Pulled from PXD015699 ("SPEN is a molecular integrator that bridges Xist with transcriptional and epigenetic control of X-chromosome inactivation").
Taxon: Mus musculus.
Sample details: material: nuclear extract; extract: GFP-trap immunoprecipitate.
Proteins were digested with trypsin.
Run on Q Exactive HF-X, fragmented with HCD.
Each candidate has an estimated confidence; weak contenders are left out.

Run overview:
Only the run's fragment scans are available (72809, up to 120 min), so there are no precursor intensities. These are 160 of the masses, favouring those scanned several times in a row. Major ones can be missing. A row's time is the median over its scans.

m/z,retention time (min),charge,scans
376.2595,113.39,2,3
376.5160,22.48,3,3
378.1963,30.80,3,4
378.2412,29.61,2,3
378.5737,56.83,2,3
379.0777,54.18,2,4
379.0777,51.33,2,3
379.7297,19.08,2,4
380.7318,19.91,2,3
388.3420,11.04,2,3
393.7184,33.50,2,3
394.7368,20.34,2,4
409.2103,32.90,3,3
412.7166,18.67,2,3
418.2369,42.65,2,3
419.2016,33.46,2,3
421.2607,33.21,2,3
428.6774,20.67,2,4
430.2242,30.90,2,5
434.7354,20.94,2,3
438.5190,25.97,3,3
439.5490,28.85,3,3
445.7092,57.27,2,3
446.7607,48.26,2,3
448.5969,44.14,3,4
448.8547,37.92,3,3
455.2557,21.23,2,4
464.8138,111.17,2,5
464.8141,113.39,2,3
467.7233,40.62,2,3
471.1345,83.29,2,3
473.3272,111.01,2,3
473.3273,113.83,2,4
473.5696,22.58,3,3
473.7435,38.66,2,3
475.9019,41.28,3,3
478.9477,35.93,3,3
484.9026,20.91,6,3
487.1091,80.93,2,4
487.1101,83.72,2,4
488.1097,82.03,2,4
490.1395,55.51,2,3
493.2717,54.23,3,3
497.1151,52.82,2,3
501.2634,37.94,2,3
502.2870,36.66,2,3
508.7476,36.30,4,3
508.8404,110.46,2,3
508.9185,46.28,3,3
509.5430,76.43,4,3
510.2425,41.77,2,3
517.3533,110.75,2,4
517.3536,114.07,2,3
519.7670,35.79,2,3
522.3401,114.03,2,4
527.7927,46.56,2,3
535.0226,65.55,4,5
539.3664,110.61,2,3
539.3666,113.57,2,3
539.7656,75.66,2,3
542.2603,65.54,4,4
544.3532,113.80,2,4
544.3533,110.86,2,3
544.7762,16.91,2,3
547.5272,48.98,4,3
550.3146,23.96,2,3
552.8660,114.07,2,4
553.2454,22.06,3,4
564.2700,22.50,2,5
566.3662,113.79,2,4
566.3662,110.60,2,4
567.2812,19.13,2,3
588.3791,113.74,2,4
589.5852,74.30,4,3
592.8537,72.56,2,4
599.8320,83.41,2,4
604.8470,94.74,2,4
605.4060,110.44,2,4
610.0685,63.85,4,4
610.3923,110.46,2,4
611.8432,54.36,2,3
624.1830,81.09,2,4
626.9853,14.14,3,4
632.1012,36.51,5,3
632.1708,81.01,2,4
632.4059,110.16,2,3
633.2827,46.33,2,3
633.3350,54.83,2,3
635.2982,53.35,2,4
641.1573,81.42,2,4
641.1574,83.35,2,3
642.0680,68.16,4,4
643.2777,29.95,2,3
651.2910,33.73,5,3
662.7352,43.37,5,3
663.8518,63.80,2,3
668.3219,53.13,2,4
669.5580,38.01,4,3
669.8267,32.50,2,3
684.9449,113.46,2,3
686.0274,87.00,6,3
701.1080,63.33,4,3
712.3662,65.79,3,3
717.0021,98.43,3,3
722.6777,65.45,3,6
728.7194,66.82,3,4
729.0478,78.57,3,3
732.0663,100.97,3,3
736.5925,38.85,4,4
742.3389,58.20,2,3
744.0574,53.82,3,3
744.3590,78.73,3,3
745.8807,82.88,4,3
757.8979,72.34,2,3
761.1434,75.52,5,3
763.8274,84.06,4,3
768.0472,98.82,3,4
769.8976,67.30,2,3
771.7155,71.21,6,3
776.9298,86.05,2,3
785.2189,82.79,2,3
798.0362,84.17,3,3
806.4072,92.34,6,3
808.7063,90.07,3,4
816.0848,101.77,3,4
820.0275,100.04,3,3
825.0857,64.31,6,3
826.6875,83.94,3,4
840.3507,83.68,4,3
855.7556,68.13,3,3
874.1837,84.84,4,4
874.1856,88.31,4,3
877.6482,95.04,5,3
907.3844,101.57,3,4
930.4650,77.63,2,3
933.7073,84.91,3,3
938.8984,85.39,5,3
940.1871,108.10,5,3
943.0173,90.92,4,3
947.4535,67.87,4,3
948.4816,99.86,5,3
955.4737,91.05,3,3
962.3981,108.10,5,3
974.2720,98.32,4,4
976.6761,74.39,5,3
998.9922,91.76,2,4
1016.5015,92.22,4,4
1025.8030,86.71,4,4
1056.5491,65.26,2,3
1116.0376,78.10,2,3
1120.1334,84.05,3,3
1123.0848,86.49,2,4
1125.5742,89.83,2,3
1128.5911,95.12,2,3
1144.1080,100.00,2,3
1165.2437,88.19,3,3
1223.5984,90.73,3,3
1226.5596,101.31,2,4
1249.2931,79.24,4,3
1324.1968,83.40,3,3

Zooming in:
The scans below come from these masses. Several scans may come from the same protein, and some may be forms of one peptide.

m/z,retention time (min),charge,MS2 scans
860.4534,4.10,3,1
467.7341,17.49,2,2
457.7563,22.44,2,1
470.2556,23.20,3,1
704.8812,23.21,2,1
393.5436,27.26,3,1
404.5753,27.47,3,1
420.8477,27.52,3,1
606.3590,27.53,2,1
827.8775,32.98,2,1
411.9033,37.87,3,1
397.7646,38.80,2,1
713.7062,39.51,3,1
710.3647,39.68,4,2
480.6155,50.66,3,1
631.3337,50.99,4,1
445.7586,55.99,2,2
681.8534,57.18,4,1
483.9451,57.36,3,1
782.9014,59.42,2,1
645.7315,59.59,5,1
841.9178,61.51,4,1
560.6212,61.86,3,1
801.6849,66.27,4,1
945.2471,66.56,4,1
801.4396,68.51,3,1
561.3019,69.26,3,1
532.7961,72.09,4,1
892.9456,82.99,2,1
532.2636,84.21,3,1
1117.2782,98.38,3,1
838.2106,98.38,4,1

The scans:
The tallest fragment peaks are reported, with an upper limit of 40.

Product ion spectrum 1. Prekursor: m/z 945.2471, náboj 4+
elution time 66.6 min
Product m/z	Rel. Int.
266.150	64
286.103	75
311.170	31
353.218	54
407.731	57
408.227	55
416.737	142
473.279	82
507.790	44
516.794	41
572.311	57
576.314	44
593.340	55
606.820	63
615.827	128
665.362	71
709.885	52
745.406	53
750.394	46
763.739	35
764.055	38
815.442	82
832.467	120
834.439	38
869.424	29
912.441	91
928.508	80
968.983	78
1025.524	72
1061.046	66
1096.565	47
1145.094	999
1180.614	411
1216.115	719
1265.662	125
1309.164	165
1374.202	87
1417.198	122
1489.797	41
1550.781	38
Peptide: QAKPPAPAAISESVAAPAALLSADRGLNSGSEASATSSVK
Estimated probability: 0.90
Source protein: Anillin (Anln, Q8K298)
What each peak is: 1145.094 y24++, 1216.115 y26++, 1180.614 y25++, 1309.164 y28++, 416.737 b9++, 615.827 b13-H2O++, 1265.662 y27++, 1417.198 y30++, 832.467 b9, 912.441 y19++, 473.279 b10++, 815.442 b9-NH3, 968.983 y20++, 1025.524 y21++, 665.362 b14-H2O++, 1061.046 y22++, 266.150 PPA internal, 407.731 b9-H2O++, 572.311 b12-H2O++, 593.340 b6, 408.227 b4-NH3, 353.218 PAAI internal, 745.406 b16++, 709.885 b15++, 1096.565 y23++, 750.394 y8, 576.314 b6-NH3, 507.790 b11-H2O++, 516.794 b11++, 1489.797 b16, 1550.781 y16, 763.739 y24+++, 311.170 b3-NH3

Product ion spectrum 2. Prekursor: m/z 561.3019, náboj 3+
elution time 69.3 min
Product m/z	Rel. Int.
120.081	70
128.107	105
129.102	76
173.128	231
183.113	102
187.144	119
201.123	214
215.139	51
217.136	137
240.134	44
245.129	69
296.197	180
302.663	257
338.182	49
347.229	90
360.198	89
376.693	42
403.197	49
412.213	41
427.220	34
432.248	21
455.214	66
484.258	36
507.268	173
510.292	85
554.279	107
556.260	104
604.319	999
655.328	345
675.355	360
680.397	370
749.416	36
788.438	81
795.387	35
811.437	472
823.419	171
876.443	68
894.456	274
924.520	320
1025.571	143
Peptide: TPVEEVPAAIAPFQGR
Estimated probability: 0.95
Source protein: Splicing factor 3B subunit 3 (Sf3b3, Q921M3)
What each peak is: 604.319 y5, 675.355 y6, 655.328 b6, 894.456 b9, 302.663 y5++, 507.268 y4, 823.419 b8, 554.279 PVEEV internal, 556.260 b5, 360.198 y3, 788.438 y7, 120.081 imm F, 245.129 PF internal, 876.443 b9-H2O, 455.214 PVEE internal, 338.182 y6++, 240.134 PAA internal, 427.220 b4

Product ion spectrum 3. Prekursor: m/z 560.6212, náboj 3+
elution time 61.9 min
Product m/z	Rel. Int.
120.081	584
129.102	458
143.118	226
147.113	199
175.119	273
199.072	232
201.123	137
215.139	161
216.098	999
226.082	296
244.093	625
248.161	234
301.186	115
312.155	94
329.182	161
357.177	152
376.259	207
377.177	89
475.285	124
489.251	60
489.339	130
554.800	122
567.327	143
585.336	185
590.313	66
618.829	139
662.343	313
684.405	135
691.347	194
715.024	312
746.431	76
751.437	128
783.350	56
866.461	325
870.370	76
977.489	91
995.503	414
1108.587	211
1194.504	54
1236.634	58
Peptide: NEISGALEDDFLKTK
Estimated probability: 0.99
Source protein: NKAP domain containing 1 (Nkapd1, E9PUQ3)
What each peak is: 216.098 a2, 244.093 b2, 120.081 imm F, 129.102 y1-H2O, 995.503 y8, 866.461 y7, 662.343 y12++, 226.082 b2-H2O, 248.161 y2, 1108.587 y9, 376.259 y3, 147.113 y1, 329.182 a3, 357.177 b3, 618.829 y11++, 201.123 IS internal, 489.339 y4, 751.437 y6, 554.800 y9++, 977.489 y8-H2O, 590.313 y10++, 489.251 y8-H2O++

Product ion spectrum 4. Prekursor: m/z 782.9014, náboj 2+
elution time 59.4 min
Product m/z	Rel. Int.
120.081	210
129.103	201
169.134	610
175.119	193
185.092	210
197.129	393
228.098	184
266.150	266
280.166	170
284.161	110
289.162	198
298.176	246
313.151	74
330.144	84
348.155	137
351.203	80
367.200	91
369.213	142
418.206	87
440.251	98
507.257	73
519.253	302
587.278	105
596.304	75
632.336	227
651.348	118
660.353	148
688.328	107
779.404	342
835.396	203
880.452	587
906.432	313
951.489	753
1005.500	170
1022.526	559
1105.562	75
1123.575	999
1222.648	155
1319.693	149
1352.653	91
Peptide: ASSPVTAATFITENR
Estimated probability: 0.99
Source protein: Anillin (Anln, Q8K298)
What each peak is: 1123.575 y10, 951.489 y8, 169.134 PV-CO internal, 880.452 y7, 1022.526 y9, 197.129 PV internal, 779.404 y6, 519.253 y4, 266.150 SPV-H2O internal, 298.176 PVT internal, 632.336 y5, 185.092 SP internal, 120.081 imm F, 289.162 y2, 175.119 y1, 228.098 b3-H2O, 1005.500 y9-NH3, 280.166 PVT-H2O internal, 1222.648 y11, 1319.693 y12, 660.353 y12++, 369.213 PVTA internal, 651.348 y12-H2O++, 284.161 SPV internal, 440.251 PVTAA internal, 418.206 y3, 1105.562 y10-H2O, 596.304 b7-H2O

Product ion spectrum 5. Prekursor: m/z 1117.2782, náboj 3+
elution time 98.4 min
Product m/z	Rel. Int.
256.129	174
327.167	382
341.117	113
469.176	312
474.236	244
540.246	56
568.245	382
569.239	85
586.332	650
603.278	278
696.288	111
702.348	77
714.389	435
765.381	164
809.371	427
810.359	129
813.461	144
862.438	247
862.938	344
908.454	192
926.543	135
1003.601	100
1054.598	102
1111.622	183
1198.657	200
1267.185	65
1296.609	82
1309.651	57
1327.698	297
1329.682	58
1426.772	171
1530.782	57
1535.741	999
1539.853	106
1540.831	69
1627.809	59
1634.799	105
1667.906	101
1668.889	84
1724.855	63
Peptide: TQPLALPPPPPPPLPLPPPPSPPLADEQPEPR
Estimated probability: 0.40
Other contenders: PSRASLSPAASAPPGPARTSEPRPPPPPPPRPR selected as M+1 (prob. 0.20)
The fragments do not clearly separate these candidates.
Source protein: Choline kinase alpha (Chka, O54804), if the peptide is right
What each peak is, taking the likeliest candidate: 327.167 b3, 862.938 y16++ M+1, 862.438 y16++, 1111.622 parent-NH3+++, 765.381 y14++

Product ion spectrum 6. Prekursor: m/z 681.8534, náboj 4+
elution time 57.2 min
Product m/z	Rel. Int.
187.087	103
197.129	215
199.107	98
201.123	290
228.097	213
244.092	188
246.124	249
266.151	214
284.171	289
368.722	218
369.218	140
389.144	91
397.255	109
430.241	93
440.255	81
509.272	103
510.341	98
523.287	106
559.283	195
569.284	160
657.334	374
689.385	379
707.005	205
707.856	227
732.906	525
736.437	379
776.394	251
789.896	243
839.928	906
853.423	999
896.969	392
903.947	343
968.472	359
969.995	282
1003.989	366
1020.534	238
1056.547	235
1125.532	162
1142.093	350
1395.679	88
Peptide: ASSPVTAATFITENREAQNPELLHK
Estimated probability: 0.90
Source protein: Anillin (Anln, Q8K298)
What each peak is: 839.928 y14++, 736.437 y6, 1142.093 y20++, 284.171 y2, 969.995 y16++, 1020.534 y17++, 368.722 y6++, 228.097 b3-H2O, 397.255 y3, 510.341 y4

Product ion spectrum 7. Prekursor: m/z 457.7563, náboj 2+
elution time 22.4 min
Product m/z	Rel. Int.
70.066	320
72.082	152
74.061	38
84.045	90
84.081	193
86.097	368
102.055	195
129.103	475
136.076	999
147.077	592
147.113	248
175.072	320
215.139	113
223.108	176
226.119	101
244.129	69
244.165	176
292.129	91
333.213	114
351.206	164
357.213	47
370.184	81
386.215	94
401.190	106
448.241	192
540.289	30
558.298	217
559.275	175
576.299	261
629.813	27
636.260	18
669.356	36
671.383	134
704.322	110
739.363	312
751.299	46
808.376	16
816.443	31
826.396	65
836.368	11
Peptide: DKLATPGGR
Estimated probability: 0.90
Source protein: Anillin (Anln, Q8K298)
What each peak is: 86.097 imm L/I, 70.066 imm P, 558.298 y6, 84.081 imm K-NH3, 671.383 y7, 226.119 b2-H2O, 386.215 y4, 244.129 b2, 357.213 b3, 74.061 imm T, 540.289 y6-H2O

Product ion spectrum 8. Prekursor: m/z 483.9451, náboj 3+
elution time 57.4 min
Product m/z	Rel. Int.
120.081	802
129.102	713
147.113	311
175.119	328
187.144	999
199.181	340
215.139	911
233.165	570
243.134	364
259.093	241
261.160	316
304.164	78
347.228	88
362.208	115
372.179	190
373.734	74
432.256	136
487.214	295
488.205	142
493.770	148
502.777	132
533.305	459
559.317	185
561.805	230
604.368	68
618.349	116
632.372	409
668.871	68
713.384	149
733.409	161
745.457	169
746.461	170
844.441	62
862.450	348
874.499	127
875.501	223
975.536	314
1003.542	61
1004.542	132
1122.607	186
Peptide: ITLFLEEEKSLK
Estimated probability: 0.99
Source protein: Anillin (Anln, Q8K298)
What each peak is: 187.144 a2, 215.139 b2, 120.081 imm F, 129.102 y1-H2O, 233.165 LF-CO internal, 243.134 LE internal, 862.450 y7, 261.160 LF internal, 975.536 y8, 147.113 y1, 259.093 EE internal, 561.805 y9++, 372.179 LEE internal, 1122.607 y9, 733.409 y6, 618.349 y10++, 362.208 TLF internal, 347.228 y3, 604.368 y5, 668.871 y11++, 844.441 y7-H2O
Further peaks fit a co-eluting peptide: LIKGDGEVLEEIVTKER, 4+, precursor 482.77. Ions: 175.119 y1, 304.164 y2, 432.256 y3, 533.305 y4, 632.372 y5, 713.384 b7, 745.457 y6, 874.499 y7, 1003.542 y8

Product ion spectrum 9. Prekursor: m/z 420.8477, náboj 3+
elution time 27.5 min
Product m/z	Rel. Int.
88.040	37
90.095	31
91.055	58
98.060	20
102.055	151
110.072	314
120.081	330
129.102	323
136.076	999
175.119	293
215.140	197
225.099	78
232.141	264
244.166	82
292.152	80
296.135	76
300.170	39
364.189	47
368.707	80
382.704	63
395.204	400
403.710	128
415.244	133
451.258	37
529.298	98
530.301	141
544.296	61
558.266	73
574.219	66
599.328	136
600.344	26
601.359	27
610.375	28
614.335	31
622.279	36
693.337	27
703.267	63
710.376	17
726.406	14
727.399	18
Peptide: ASHYDEYYGR
Estimated probability: 0.99
Source protein: U2 small nuclear ribonucleoprotein auxiliary factor 35 kDa subunit-related protein 2 (Zrsr2, Q62377)
What each peak is: 136.076 imm Y, 395.204 y3, 110.072 imm H, 175.119 y1, 232.141 y2, 102.055 imm E, 225.099 SH internal, 296.135 b3, 558.266 y4, 574.219 b5, 703.267 b6, 88.040 imm D

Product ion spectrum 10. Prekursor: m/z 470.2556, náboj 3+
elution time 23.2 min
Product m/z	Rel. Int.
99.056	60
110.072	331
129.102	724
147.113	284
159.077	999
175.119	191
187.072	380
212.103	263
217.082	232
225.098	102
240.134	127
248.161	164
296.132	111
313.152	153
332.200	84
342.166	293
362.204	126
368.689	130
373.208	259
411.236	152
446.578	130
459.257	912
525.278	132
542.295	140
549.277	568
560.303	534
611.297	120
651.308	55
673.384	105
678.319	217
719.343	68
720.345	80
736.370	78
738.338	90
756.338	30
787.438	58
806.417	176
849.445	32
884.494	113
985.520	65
Peptide: ASHKTPNITPNTK
Estimated probability: 0.99
Source protein: Anillin (Anln, Q8K298)
What each peak is: 159.077 b2, 459.257 y4, 129.102 y1-H2O, 560.303 y5, 110.072 imm H, 147.113 y1, 212.103 PN internal, 248.161 y2, 313.152 TPN internal, 542.295 y5-H2O, 525.278 b5, 446.578 y12+++, 368.689 b7++, 362.204 y3, 884.494 y8, 296.132 b3, 673.384 y6, 225.098 SH internal, 736.370 b7, 719.343 b7-NH3, 985.520 y9, 787.438 y7, 849.445 b8

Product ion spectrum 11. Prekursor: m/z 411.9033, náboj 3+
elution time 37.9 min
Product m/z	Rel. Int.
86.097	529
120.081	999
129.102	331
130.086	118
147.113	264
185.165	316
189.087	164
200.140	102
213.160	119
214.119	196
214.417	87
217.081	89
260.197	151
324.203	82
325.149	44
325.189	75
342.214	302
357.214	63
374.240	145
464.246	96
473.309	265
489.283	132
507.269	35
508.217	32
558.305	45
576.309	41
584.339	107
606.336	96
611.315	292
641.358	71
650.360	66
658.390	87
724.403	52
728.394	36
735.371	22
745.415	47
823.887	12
Peptide: KNVFSGQVNIK
Estimated probability: 0.99
Source protein: Anillin (Anln, Q8K298)
What each peak is: 120.081 imm F, 86.097 imm L/I, 129.102 y1-H2O, 342.214 b3, 473.309 y4, 147.113 y1, 214.119 NV internal, 260.197 y2, 374.240 y3, 489.283 b4, 130.086 y1-NH3, 584.339 y5-NH3, 658.390 y6, 324.203 b3-H2O, 325.189 b3-NH3, 641.358 y6-NH3, 357.214 y3-NH3, 745.415 y7, 558.305 b5-H2O, 576.309 b5, 728.394 y7-NH3

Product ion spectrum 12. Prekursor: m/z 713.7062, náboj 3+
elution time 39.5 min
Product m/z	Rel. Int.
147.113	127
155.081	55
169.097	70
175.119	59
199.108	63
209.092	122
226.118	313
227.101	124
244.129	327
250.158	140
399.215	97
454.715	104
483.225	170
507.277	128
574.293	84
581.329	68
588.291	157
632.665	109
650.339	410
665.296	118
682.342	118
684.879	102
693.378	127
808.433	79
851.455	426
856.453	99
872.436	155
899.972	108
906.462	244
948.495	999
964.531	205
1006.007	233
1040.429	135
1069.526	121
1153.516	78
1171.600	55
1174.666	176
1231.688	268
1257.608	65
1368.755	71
Peptide: KDPSSNAAHGPLLSASVSSSVK
Estimated probability: 0.99
Source protein: Anillin (Anln, Q8K298)
What each peak is: 948.495 y20++, 851.455 y9, 244.129 b2, 226.118 b2-H2O, 1231.688 y13, 1006.007 y21++, 964.531 y10, 1174.666 y12, 483.225 b10++, 588.291 b12++, 507.277 y5, 693.378 y7, 147.113 y1, 227.101 b2-NH3, 632.665 y20+++, 899.972 y19++, 454.715 b9++, 684.879 y14++, 856.453 y18++, 1368.755 y14, 155.081 GP internal

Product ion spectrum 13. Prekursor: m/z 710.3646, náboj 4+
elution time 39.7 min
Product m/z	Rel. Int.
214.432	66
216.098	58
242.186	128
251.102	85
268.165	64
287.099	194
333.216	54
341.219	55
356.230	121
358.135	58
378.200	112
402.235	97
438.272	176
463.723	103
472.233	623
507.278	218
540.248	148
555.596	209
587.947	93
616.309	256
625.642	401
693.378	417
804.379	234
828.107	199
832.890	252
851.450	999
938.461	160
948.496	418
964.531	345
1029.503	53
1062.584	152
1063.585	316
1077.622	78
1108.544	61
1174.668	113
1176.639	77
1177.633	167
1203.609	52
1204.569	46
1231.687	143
Against scan 12, the neutral mass is about 699.33 Da heavier. Recurring here: scan 12's y5, y7, y9, y10, y12, y13 and y20++. Moved by the same mass, divided by the ion's charge: that scan's b9++ to 804.379 (b16++ here), b10++ to 832.890 (b17++ here).
Peptide: DGNASVRKDPSSNAAHGPLLSASVSSSVK
Estimated probability: 0.90
Source protein: Anillin (Anln, Q8K298)
What each peak is: 851.450 y9, 472.233 b9++, 948.496 y20++, 693.378 y7, 625.642 b19+++, 964.531 y10, 832.890 b17++, 804.379 b16++, 507.278 y5, 555.596 b17+++, 287.099 b3, 1231.687 y13, 1174.668 y12, 463.723 b9-NH3++, 402.235 y4-H2O, 587.947 b18+++, 1077.622 y11, 268.165 GPL internal, 1108.544 b23-NH3++, 358.135 b4, 333.216 y3, 1029.503 b21-NH3++

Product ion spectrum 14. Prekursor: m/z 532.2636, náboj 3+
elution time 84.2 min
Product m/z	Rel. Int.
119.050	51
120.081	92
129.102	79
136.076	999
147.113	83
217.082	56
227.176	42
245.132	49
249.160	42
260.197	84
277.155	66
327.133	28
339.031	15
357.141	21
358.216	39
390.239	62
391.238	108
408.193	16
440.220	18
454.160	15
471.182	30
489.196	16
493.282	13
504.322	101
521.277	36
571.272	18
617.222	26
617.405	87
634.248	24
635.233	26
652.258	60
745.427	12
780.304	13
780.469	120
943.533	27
Peptide: TDASNYYYLIMLK
Estimated probability: 0.99
Source protein: Anillin (Anln, Q8K298)
What each peak is: 136.076 imm Y, 780.469 y6, 391.238 y3, 504.322 y4, 617.405 y5, 260.197 y2, 147.113 y1, 129.102 y1-H2O, 277.155 YL internal, 390.239 YLI internal, 652.258 b6, 217.082 b2, 245.132 IM internal, 249.160 YL-CO internal, 227.176 LI internal, 358.216 LIM internal, 521.277 YLIM internal, 471.182 b5-H2O, 327.133 YY internal, 943.533 y7, 635.233 b6-NH3, 634.248 b6-H2O, 357.141 b4-H2O, 440.220 YYL internal, 489.196 b5

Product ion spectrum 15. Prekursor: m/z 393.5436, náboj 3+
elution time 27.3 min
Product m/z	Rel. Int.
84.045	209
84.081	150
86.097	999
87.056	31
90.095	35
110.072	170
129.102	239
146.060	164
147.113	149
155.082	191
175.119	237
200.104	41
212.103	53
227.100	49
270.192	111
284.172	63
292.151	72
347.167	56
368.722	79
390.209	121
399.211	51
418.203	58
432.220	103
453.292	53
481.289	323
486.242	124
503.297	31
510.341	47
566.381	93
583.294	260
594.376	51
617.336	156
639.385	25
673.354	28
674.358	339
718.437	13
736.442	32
Against scan 6, the neutral mass is about 1545.78 Da lighter. The peaks in common include that scan's y2, y4, y6 and y6++.
Peptide: EAQNPELLHK
Estimated probability: 0.99
Source protein: Anillin (Anln, Q8K298)
What each peak is: 86.097 imm L/I, 129.102 y1-H2O, 84.045 imm E-H2O, 110.072 imm H, 84.081 imm K-NH3, 147.113 y1, 368.722 y6++, 284.172 y2, 510.341 y4, 736.442 y6, 87.056 imm N, 639.385 y5

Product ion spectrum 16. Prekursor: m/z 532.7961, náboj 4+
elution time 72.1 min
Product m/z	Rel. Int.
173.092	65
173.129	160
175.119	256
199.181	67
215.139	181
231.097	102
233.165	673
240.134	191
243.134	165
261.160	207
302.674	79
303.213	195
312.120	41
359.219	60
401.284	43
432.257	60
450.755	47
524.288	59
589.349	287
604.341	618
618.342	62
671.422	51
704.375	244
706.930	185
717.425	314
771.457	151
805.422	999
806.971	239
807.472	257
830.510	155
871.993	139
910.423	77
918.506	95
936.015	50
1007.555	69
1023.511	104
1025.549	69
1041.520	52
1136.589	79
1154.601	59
Peptide: GSLEEAEAERLLLIATEKR
Estimated probability: 0.99
Source protein: Anillin (Anln, Q8K298)
What each peak is: 604.341 y5, 717.425 y6, 807.472 y14++ M+1, 175.119 y1, 806.971 y14++, 303.213 y2, 240.134 b3-H2O, 706.930 y12++, 830.510 y7, 771.457 y13++, 302.674 y5++, 432.257 y3, 359.219 y6++, 671.422 y11++, 936.015 y16++

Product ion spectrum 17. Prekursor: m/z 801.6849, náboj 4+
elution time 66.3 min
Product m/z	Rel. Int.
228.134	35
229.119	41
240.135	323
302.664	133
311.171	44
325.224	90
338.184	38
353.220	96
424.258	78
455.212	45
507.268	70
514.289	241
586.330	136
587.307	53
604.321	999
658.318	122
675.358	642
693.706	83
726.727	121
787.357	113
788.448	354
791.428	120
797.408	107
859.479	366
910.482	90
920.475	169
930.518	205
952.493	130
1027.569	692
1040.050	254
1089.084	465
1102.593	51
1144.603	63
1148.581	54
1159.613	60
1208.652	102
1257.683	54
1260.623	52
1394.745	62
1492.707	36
Against scan 2, this peptide measures about 1521.83 Da heavier. Shared peaks include scan 2's y4, y5, y5++, y6, y6++ and y7.
Peptide: LVNNGEKLEFLHKTPVEEVPAAIAPFQGR
Estimated probability: 0.90
Source protein: Splicing factor 3B subunit 3 (Sf3b3, Q921M3)
What each peak is: 604.321 y5, 1027.569 y10, 675.358 y6, 1089.084 b19++, 859.479 y8, 788.448 y7, 240.135 PAA internal, 514.289 y10++, 930.518 y9, 302.664 y5++, 1208.652 b22++, 353.220 PAAI internal, 424.258 PAAIA internal, 507.268 y4, 1144.603 b10, 1394.745 b12, 1159.613 y21-H2O++, 1257.683 b11, 455.212 PVEE internal, 229.119 VE internal, 338.184 y6++

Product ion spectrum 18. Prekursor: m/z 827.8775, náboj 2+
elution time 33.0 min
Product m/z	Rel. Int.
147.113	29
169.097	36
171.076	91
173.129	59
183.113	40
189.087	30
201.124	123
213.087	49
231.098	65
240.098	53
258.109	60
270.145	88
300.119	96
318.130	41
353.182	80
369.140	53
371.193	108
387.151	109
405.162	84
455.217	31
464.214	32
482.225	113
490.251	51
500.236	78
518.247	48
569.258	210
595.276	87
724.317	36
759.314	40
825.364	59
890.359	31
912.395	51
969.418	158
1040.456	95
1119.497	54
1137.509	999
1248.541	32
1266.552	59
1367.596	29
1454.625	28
Peptide: LSSTEPAGSTESEMTK
Estimated probability: 0.99
Source protein: Anillin (Anln, Q8K298)
What each peak is: 1137.509 y11, 569.258 y11++, 969.418 y9, 201.124 b2, 371.193 b4-H2O, 300.119 STE-H2O internal, 1040.456 y10, 171.076 ST-H2O internal, 270.145 b3-H2O, 595.276 y5, 405.162 SSTE internal, 500.236 b5-H2O, 231.098 TE internal, 1266.552 y12, 825.364 y7, 173.129 a2, 1119.497 y11-H2O, 490.251 a5, 912.395 y8, 213.087 TE-H2O internal, 518.247 b5, 318.130 STE internal, 183.113 b2-H2O, 169.097 PA internal, 724.317 y6, 1248.541 y12-H2O, 189.087 ST internal, 147.113 y1, 1367.596 y13, 1454.625 y14

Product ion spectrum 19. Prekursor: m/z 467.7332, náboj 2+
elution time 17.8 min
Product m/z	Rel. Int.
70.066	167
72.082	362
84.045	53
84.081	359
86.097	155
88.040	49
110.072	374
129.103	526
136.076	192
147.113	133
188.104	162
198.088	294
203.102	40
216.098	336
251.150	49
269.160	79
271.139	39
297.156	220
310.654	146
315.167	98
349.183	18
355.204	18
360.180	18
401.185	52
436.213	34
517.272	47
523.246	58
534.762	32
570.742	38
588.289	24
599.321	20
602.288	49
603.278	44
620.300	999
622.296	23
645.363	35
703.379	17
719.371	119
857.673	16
Peptide: NTVPSSSSR
Estimated probability: 0.99
Source protein: NKAP domain containing 1 (Nkapd1, E9PUQ3)
What each peak is: 620.300 y6, 72.082 imm V, 216.098 b2, 198.088 b2-H2O, 297.156 b3-H2O, 70.066 imm P, 188.104 a2, 310.654 y6++, 719.371 y7, 315.167 b3, 523.246 y5, 602.288 y6-H2O, 603.278 y6-NH3, 436.213 y4, 349.183 y3

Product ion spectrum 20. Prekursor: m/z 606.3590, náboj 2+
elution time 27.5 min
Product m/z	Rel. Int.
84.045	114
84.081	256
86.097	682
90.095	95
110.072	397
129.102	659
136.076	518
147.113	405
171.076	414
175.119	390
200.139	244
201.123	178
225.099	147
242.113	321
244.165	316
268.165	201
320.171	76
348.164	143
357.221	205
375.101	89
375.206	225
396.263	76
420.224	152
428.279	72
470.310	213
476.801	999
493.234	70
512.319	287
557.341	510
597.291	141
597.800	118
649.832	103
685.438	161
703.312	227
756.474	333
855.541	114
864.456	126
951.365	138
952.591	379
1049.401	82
Peptide: STAPVAKPLATR
Estimated probability: 0.99
Source protein: Polycomb protein Suz12 (Suz12, Q80U70)
What each peak is: 476.801 y9++, 86.097 imm L/I, 557.341 y5, 171.076 b2-H2O, 175.119 y1, 952.591 y9, 756.474 y7, 242.113 b3-H2O, 512.319 y10++, 84.081 imm K-NH3, 200.139 AK internal, 268.165 APV internal, 685.438 y6, 855.541 y8, 396.263 PVAK internal, 428.279 y8++

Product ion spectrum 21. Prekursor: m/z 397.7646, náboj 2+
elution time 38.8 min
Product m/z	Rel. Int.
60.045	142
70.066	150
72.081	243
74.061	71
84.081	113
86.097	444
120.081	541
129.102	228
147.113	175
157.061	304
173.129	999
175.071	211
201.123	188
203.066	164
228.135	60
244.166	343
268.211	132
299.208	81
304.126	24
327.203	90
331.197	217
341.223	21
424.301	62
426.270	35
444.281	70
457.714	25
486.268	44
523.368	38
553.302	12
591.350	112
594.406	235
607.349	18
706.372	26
Peptide: not identified

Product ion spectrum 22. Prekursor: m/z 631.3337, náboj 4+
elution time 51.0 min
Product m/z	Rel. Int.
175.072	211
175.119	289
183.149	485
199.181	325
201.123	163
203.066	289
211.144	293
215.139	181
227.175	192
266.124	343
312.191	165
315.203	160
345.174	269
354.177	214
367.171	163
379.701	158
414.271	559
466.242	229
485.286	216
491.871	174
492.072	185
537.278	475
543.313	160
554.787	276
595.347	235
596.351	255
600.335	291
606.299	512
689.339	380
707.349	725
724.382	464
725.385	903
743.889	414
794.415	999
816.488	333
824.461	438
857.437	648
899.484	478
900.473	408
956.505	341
Peptide: HQTVASTPLTSVTDKVAENEPAVK
Estimated probability: 0.90
Source protein: Anillin (Anln, Q8K298)
What each peak is: 794.415 y15++, 707.349 b7-H2O, 857.437 y8, 414.271 y4, 606.299 b6-H2O, 183.149 PL-CO internal, 899.484 y17++, 537.278 b5, 743.889 y14++, 266.124 b2, 956.505 y9, 211.144 PL internal, 345.174 TDK internal, 466.242 b4, 354.177 b7-H2O++, 215.139 LT internal, 312.191 TPL internal, 367.171 b3, 201.123 TV internal, 543.313 y5

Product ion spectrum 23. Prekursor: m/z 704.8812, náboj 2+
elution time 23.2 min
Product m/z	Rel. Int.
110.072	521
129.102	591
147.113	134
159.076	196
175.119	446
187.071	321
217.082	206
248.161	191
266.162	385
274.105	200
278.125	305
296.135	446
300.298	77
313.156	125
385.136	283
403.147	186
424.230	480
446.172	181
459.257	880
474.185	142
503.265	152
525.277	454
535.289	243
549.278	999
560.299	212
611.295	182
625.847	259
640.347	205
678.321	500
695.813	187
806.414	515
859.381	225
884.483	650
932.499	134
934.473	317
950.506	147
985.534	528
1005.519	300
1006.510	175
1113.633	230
Same neutral mass as scan 10, at another charge and at about the same time. Recurring here: scan 10's b3, b5, y1, y2, y4, y5, y8 and y9.
Peptide: ASHKTPNITPNTK
Estimated probability: 0.99
Source protein: Anillin (Anln, Q8K298)
What each peak is: 459.257 y4, 884.483 y8, 129.102 y1-H2O, 985.534 y9, 110.072 imm H, 424.230 b4, 525.277 b5, 296.135 b3, 266.162 HK internal, 278.125 b3-H2O, 625.847 y11++, 1113.633 y10, 560.299 y5, 159.076 b2, 248.161 y2, 950.506 b9, 932.499 b9-H2O, 147.113 y1

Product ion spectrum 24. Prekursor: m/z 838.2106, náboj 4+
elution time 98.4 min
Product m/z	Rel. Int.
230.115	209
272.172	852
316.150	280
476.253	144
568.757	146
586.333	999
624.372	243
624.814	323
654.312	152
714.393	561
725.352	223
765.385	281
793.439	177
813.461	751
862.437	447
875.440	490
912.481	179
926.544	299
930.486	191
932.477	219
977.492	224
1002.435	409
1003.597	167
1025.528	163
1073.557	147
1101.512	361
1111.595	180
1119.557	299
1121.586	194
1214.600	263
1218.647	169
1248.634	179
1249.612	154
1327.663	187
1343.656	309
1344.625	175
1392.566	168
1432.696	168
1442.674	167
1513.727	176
Peptide: TQPLALPPPPPPPLPLPPPPSPPLADEQPEPR
Estimated probability: 0.60
Source protein: Choline kinase alpha (Chka, O54804), if the peptide is right
What each peak is: 272.172 y2, 862.437 y16++, 624.814 y11++, 765.385 y14++, 624.372 b6, 230.115 b2, 1248.634 y11, 1432.696 y13, 654.312 PLADEQ internal, 476.253 PPPPS internal

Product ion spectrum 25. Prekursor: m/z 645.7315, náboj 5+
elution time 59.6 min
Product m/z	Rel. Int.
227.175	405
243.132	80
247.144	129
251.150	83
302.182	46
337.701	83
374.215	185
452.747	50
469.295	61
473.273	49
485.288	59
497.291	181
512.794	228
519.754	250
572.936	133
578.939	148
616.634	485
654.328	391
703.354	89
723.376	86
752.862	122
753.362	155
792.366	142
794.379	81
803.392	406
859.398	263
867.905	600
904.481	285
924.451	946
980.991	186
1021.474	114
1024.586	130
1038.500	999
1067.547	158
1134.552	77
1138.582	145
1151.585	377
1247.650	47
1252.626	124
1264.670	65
Peptide: FVIHPESNNLIIIETDHNAYTEATKAQR
Estimated probability: 0.99
Source protein: Splicing factor 3B subunit 3 (Sf3b3, Q921M3)
What each peak is: 1038.500 b9, 924.451 b8, 867.905 y15++, 616.634 y16+++, 227.175 LI internal, 654.328 y17+++, 1151.585 b10, 904.481 y8, 859.398 y15-NH3++, 519.754 b9++, 980.991 y17++, 374.215 y3, 497.291 b4, 1067.547 y9, 753.362 y13++ M+1, 578.939 y15+++, 1138.582 y10, 247.144 b2, 1252.626 y11, 752.862 y13++, 1021.474 b9-NH3, 723.376 b6, 337.701 y6++, 251.150 IH internal, 794.379 y14-H2O++, 243.132 IE internal, 1134.552 b10-NH3, 1264.670 b11, 469.295 a4, 485.288 y4-NH3, 452.747 y8++, 1247.650 b11-NH3, 302.182 y5++

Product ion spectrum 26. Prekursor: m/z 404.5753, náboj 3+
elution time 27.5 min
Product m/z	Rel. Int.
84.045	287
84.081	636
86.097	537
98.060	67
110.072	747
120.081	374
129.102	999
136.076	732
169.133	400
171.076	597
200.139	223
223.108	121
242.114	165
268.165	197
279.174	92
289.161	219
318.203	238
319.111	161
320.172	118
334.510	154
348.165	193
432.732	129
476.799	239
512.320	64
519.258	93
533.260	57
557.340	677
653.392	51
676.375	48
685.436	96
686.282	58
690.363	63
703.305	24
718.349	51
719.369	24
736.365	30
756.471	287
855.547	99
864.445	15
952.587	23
The same neutral mass as scan 20, in a different charge state and at about the same time. The peaks in common include that scan's y5, y6, y7, y8, y9, y9++ and y10++.
Peptide: STAPVAKPLATR
Estimated probability: 0.99
Source protein: Polycomb protein Suz12 (Suz12, Q80U70)
What each peak is: 557.340 y5, 84.081 imm K-NH3, 171.076 b2-H2O, 86.097 imm L/I, 756.471 y7, 476.799 y9++, 318.203 y9+++, 268.165 APV internal, 242.114 b3-H2O, 855.547 y8, 685.436 y6, 279.174 y5++, 512.320 y10++, 952.587 y9

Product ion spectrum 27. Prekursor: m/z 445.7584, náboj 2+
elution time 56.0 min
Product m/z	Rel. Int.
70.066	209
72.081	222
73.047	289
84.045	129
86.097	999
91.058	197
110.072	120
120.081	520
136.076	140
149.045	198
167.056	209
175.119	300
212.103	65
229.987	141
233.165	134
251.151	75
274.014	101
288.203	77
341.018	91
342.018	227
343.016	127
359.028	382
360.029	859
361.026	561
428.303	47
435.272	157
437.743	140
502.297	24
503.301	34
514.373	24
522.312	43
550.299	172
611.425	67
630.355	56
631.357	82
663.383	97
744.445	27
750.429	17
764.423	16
Peptide: NLLDFLR
Estimated probability: 0.98
Source protein: Angiopoietin-1 receptor (Tek, Q02858) (or a close relative)
What each peak is: 86.097 imm L/I, 120.081 imm F, 175.119 y1, 550.299 y4, 435.272 y3, 663.383 y5, 288.203 y2

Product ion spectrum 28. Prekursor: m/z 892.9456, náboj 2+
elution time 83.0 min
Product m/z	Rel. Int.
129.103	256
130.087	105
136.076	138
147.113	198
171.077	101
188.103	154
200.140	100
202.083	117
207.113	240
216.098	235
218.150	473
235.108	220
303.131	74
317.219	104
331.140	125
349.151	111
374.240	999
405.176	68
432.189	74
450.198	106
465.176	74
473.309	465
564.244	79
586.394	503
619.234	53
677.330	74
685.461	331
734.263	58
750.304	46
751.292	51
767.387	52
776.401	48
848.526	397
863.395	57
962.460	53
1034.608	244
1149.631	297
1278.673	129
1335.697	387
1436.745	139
Peptide: FSNTGEDWYVLVGVAK
Estimated probability: 0.99
Source protein: Splicing factor 3B subunit 3 (Sf3b3, Q921M3)
What each peak is: 374.240 y4, 586.394 y6, 218.150 y2, 473.309 y5, 848.526 y8, 1335.697 y12, 685.461 y7, 1149.631 y10, 129.103 y1-H2O, 1034.608 y9, 207.113 a2, 216.098 NT internal, 235.108 b2, 147.113 y1, 188.103 NT-CO internal, 1436.745 y13, 136.076 imm Y, 1278.673 y11, 331.140 b3-H2O, 202.083 SN internal, 349.151 b3, 450.198 b4, 130.087 y1-NH3, 317.219 y3, 200.140 y2-H2O, 564.244 DWYV internal, 432.189 b4-H2O, 465.176 DWY internal, 303.131 SNT internal, 734.263 b7-NH3, 619.234 b6-NH3, 767.387 y14-NH3++, 751.292 b7

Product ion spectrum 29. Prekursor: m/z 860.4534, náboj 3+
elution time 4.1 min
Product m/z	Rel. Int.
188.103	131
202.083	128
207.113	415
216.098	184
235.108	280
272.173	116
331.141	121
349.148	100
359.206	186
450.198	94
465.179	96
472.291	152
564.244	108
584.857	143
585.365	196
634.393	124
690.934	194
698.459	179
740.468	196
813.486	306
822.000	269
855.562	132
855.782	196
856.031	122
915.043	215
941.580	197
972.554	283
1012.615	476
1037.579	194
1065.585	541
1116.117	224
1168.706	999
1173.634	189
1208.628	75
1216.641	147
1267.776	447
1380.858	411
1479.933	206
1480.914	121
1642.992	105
Compared with scan 28, this peptide measures about 794.46 Da heavier. Recurring here: that scan's b2, b3 and b4. Shifted by that mass: that scan's y1 to 941.580 (y8 here), y2 to 1012.615 (y9 here), y4 to 1168.706 (y11 here), y5 to 1267.776 (y12 here), y6 to 1380.858 (y13 here).
Peptide: FSNTGEDWYVLVGVAKDLILSPR
Estimated probability: 0.99
Source protein: Splicing factor 3B subunit 3 (Sf3b3, Q921M3)
What each peak is: 1168.706 y11, 1065.585 y19++, 1012.615 y9, 1267.776 y12, 207.113 a2, 1380.858 y13, 813.486 y7, 972.554 y17++, 235.108 b2, 822.000 y15++, 1116.117 y20++, 915.043 y16++, 1479.933 y14, 941.580 y8, 740.468 y14++, 690.934 y13++, 359.206 y3, 216.098 NT internal, 698.459 y6, 472.291 y4, 1216.641 y22++, 584.857 y11++, 188.103 NT-CO internal, 202.083 SN internal, 634.393 y12++, 331.141 b3-H2O, 272.173 y2, 564.244 DWYV internal, 1642.992 y15, 349.148 b3, 465.179 DWY internal, 450.198 b4

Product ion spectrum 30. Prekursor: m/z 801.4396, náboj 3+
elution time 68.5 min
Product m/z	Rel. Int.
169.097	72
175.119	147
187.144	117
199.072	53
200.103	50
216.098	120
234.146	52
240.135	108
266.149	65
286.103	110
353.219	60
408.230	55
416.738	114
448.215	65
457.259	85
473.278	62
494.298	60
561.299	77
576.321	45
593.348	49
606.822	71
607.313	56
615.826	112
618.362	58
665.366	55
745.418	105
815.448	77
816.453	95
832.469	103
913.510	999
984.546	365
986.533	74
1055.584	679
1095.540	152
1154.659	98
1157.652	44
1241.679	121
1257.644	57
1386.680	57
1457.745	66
Against scan 1, the neutral mass is about 1375.66 Da lighter. Recurring here: that scan's b6, b9, b9++ and b10++. Shifted by that mass, divided by the ion's charge: that scan's y16 to 175.119 (y1 here), y24++ to 457.259 (y9++ here).
Peptide: QAKPPAPAAISESVAAPAALLSADR
Estimated probability: 0.99
Source protein: Anillin (Anln, Q8K298)
What each peak is: 913.510 y9, 1055.584 y11, 984.546 y10, 175.119 y1, 1241.679 y13, 216.098 y4-NH3++, 416.738 b9++, 615.826 b13-H2O++, 240.135 APA internal, 745.418 y7, 832.469 b9, 1154.659 y12, 816.453 y8, 457.259 y9++, 815.448 b9-NH3, 561.299 y5, 169.097 PA internal, 1457.745 y15, 448.215 y4, 266.149 PPA internal, 473.278 b10++, 353.219 PAAI internal, 665.366 b14-H2O++, 408.230 b4-NH3, 200.103 b2, 593.348 b6, 576.321 b6-NH3

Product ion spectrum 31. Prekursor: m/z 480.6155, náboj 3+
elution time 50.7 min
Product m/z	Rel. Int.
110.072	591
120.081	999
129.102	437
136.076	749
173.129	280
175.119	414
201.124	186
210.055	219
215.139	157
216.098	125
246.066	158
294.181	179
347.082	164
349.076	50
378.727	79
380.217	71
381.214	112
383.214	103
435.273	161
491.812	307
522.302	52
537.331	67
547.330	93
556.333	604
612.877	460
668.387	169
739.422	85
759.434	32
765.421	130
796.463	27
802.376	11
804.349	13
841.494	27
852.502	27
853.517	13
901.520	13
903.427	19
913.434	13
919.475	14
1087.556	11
Peptide: NTLELITVRPQR
Estimated probability: 0.99
Source protein: Anillin (Anln, Q8K298)
What each peak is: 556.333 y4, 612.877 y10++, 175.119 y1, 491.812 y8++, 435.273 y7++, 216.098 b2, 547.330 y9-H2O++, 739.422 y6-NH3, 378.727 y6++, 852.502 y7-NH3

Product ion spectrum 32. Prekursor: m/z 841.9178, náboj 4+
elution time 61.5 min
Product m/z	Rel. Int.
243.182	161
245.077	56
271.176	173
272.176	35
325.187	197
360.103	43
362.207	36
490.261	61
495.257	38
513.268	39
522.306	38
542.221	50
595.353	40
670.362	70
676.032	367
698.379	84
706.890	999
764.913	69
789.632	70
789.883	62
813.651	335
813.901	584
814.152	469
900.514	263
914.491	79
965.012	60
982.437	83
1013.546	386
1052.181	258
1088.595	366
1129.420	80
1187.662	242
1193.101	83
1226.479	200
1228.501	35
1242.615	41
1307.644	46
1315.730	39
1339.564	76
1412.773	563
Peptide: LPPNTNDEVDEDPTGNKALWDRGLLNGASQK
Estimated probability: 0.90
Source protein: Splicing factor 3B subunit 3 (Sf3b3, Q921M3)
What each peak is: 1013.546 y19++, 676.032 y19+++, 1052.181 y29+++, 1193.101 y22++, 914.491 y17++, 1339.564 b12, 764.913 y14++, 490.261 y5, 965.012 y18++, 542.221 PNTND internal, 360.103 DED internal, 1242.615 y23++, 522.306 y10++, 362.207 y3

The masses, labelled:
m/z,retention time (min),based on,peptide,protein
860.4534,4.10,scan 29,FSNTGEDWYVLVGVAKDLILSPR,Sf3b3
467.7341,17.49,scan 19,NTVPSSSSR,Nkapd1
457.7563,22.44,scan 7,DKLATPGGR,Anln
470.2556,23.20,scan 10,ASHKTPNITPNTK,Anln
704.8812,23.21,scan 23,ASHKTPNITPNTK,Anln
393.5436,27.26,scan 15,EAQNPELLHK,Anln
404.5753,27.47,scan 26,STAPVAKPLATR,Suz12
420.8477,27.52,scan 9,ASHYDEYYGR,Zrsr2
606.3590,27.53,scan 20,STAPVAKPLATR,Suz12
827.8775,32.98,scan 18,LSSTEPAGSTESEMTK,Anln
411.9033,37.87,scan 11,KNVFSGQVNIK,Anln
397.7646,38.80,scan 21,unassigned,-
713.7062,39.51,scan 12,KDPSSNAAHGPLLSASVSSSVK,Anln
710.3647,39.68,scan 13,DGNASVRKDPSSNAAHGPLLSASVSSSVK,Anln
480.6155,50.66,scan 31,NTLELITVRPQR,Anln
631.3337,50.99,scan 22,HQTVASTPLTSVTDKVAENEPAVK,Anln
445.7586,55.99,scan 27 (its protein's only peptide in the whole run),NLLDFLR,Tek (or a close relative) (rests on one peptide)
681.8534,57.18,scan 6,ASSPVTAATFITENREAQNPELLHK,Anln
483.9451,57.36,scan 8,ITLFLEEEKSLK,Anln
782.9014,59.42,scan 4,ASSPVTAATFITENR,Anln
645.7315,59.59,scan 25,FVIHPESNNLIIIETDHNAYTEATKAQR,Sf3b3
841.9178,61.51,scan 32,LPPNTNDEVDEDPTGNKALWDRGLLNGASQK,Sf3b3
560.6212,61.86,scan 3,NEISGALEDDFLKTK,Nkapd1
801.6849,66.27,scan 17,LVNNGEKLEFLHKTPVEEVPAAIAPFQGR,Sf3b3
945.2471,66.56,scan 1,QAKPPAPAAISESVAAPAALLSADRGLNSGSEASATSSVK,Anln
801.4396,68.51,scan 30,QAKPPAPAAISESVAAPAALLSADR,Anln
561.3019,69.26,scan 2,TPVEEVPAAIAPFQGR,Sf3b3
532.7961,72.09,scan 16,GSLEEAEAERLLLIATEKR,Anln
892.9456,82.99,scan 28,FSNTGEDWYVLVGVAK,Sf3b3
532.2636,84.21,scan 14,TDASNYYYLIMLK,Anln
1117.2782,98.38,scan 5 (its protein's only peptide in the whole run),TQPLALPPPPPPPLPLPPPPSPPLADEQPEPR (only a guess),"Chka, if the peptide is right (rests on one peptide)"
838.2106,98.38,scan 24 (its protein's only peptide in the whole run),TQPLALPPPPPPPLPLPPPPSPPLADEQPEPR (uncertain),"Chka, if the peptide is right (rests on one peptide)"

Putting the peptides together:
- Scans 1, 4, 6, 7, 8, 10, 11, 12, 13, 14, 15, 16, 18, 22, 23, 30 and 31: 16 peptides of Anillin (Anln, Q8K298). These scans cover residues 103-142, 262-315, 355-363, 388-400, 472-511, 517-528, 702-712, 747-765, 822-834 and 1051-1062 of its 1121 residues.
- Scans 2, 17, 25, 28, 29 and 32: 6 peptides of Splicing factor 3B subunit 3 (Sf3b3, Q921M3). These scans cover residues 788-815, 896-918, 930-958 and 1058-1088 of its 1217 residues.
- Scans 3 and 19: 2 peptides of NKAP domain containing 1 (Nkapd1, E9PUQ3). These scans cover residues 50-58 and 77-91 of its 292 residues.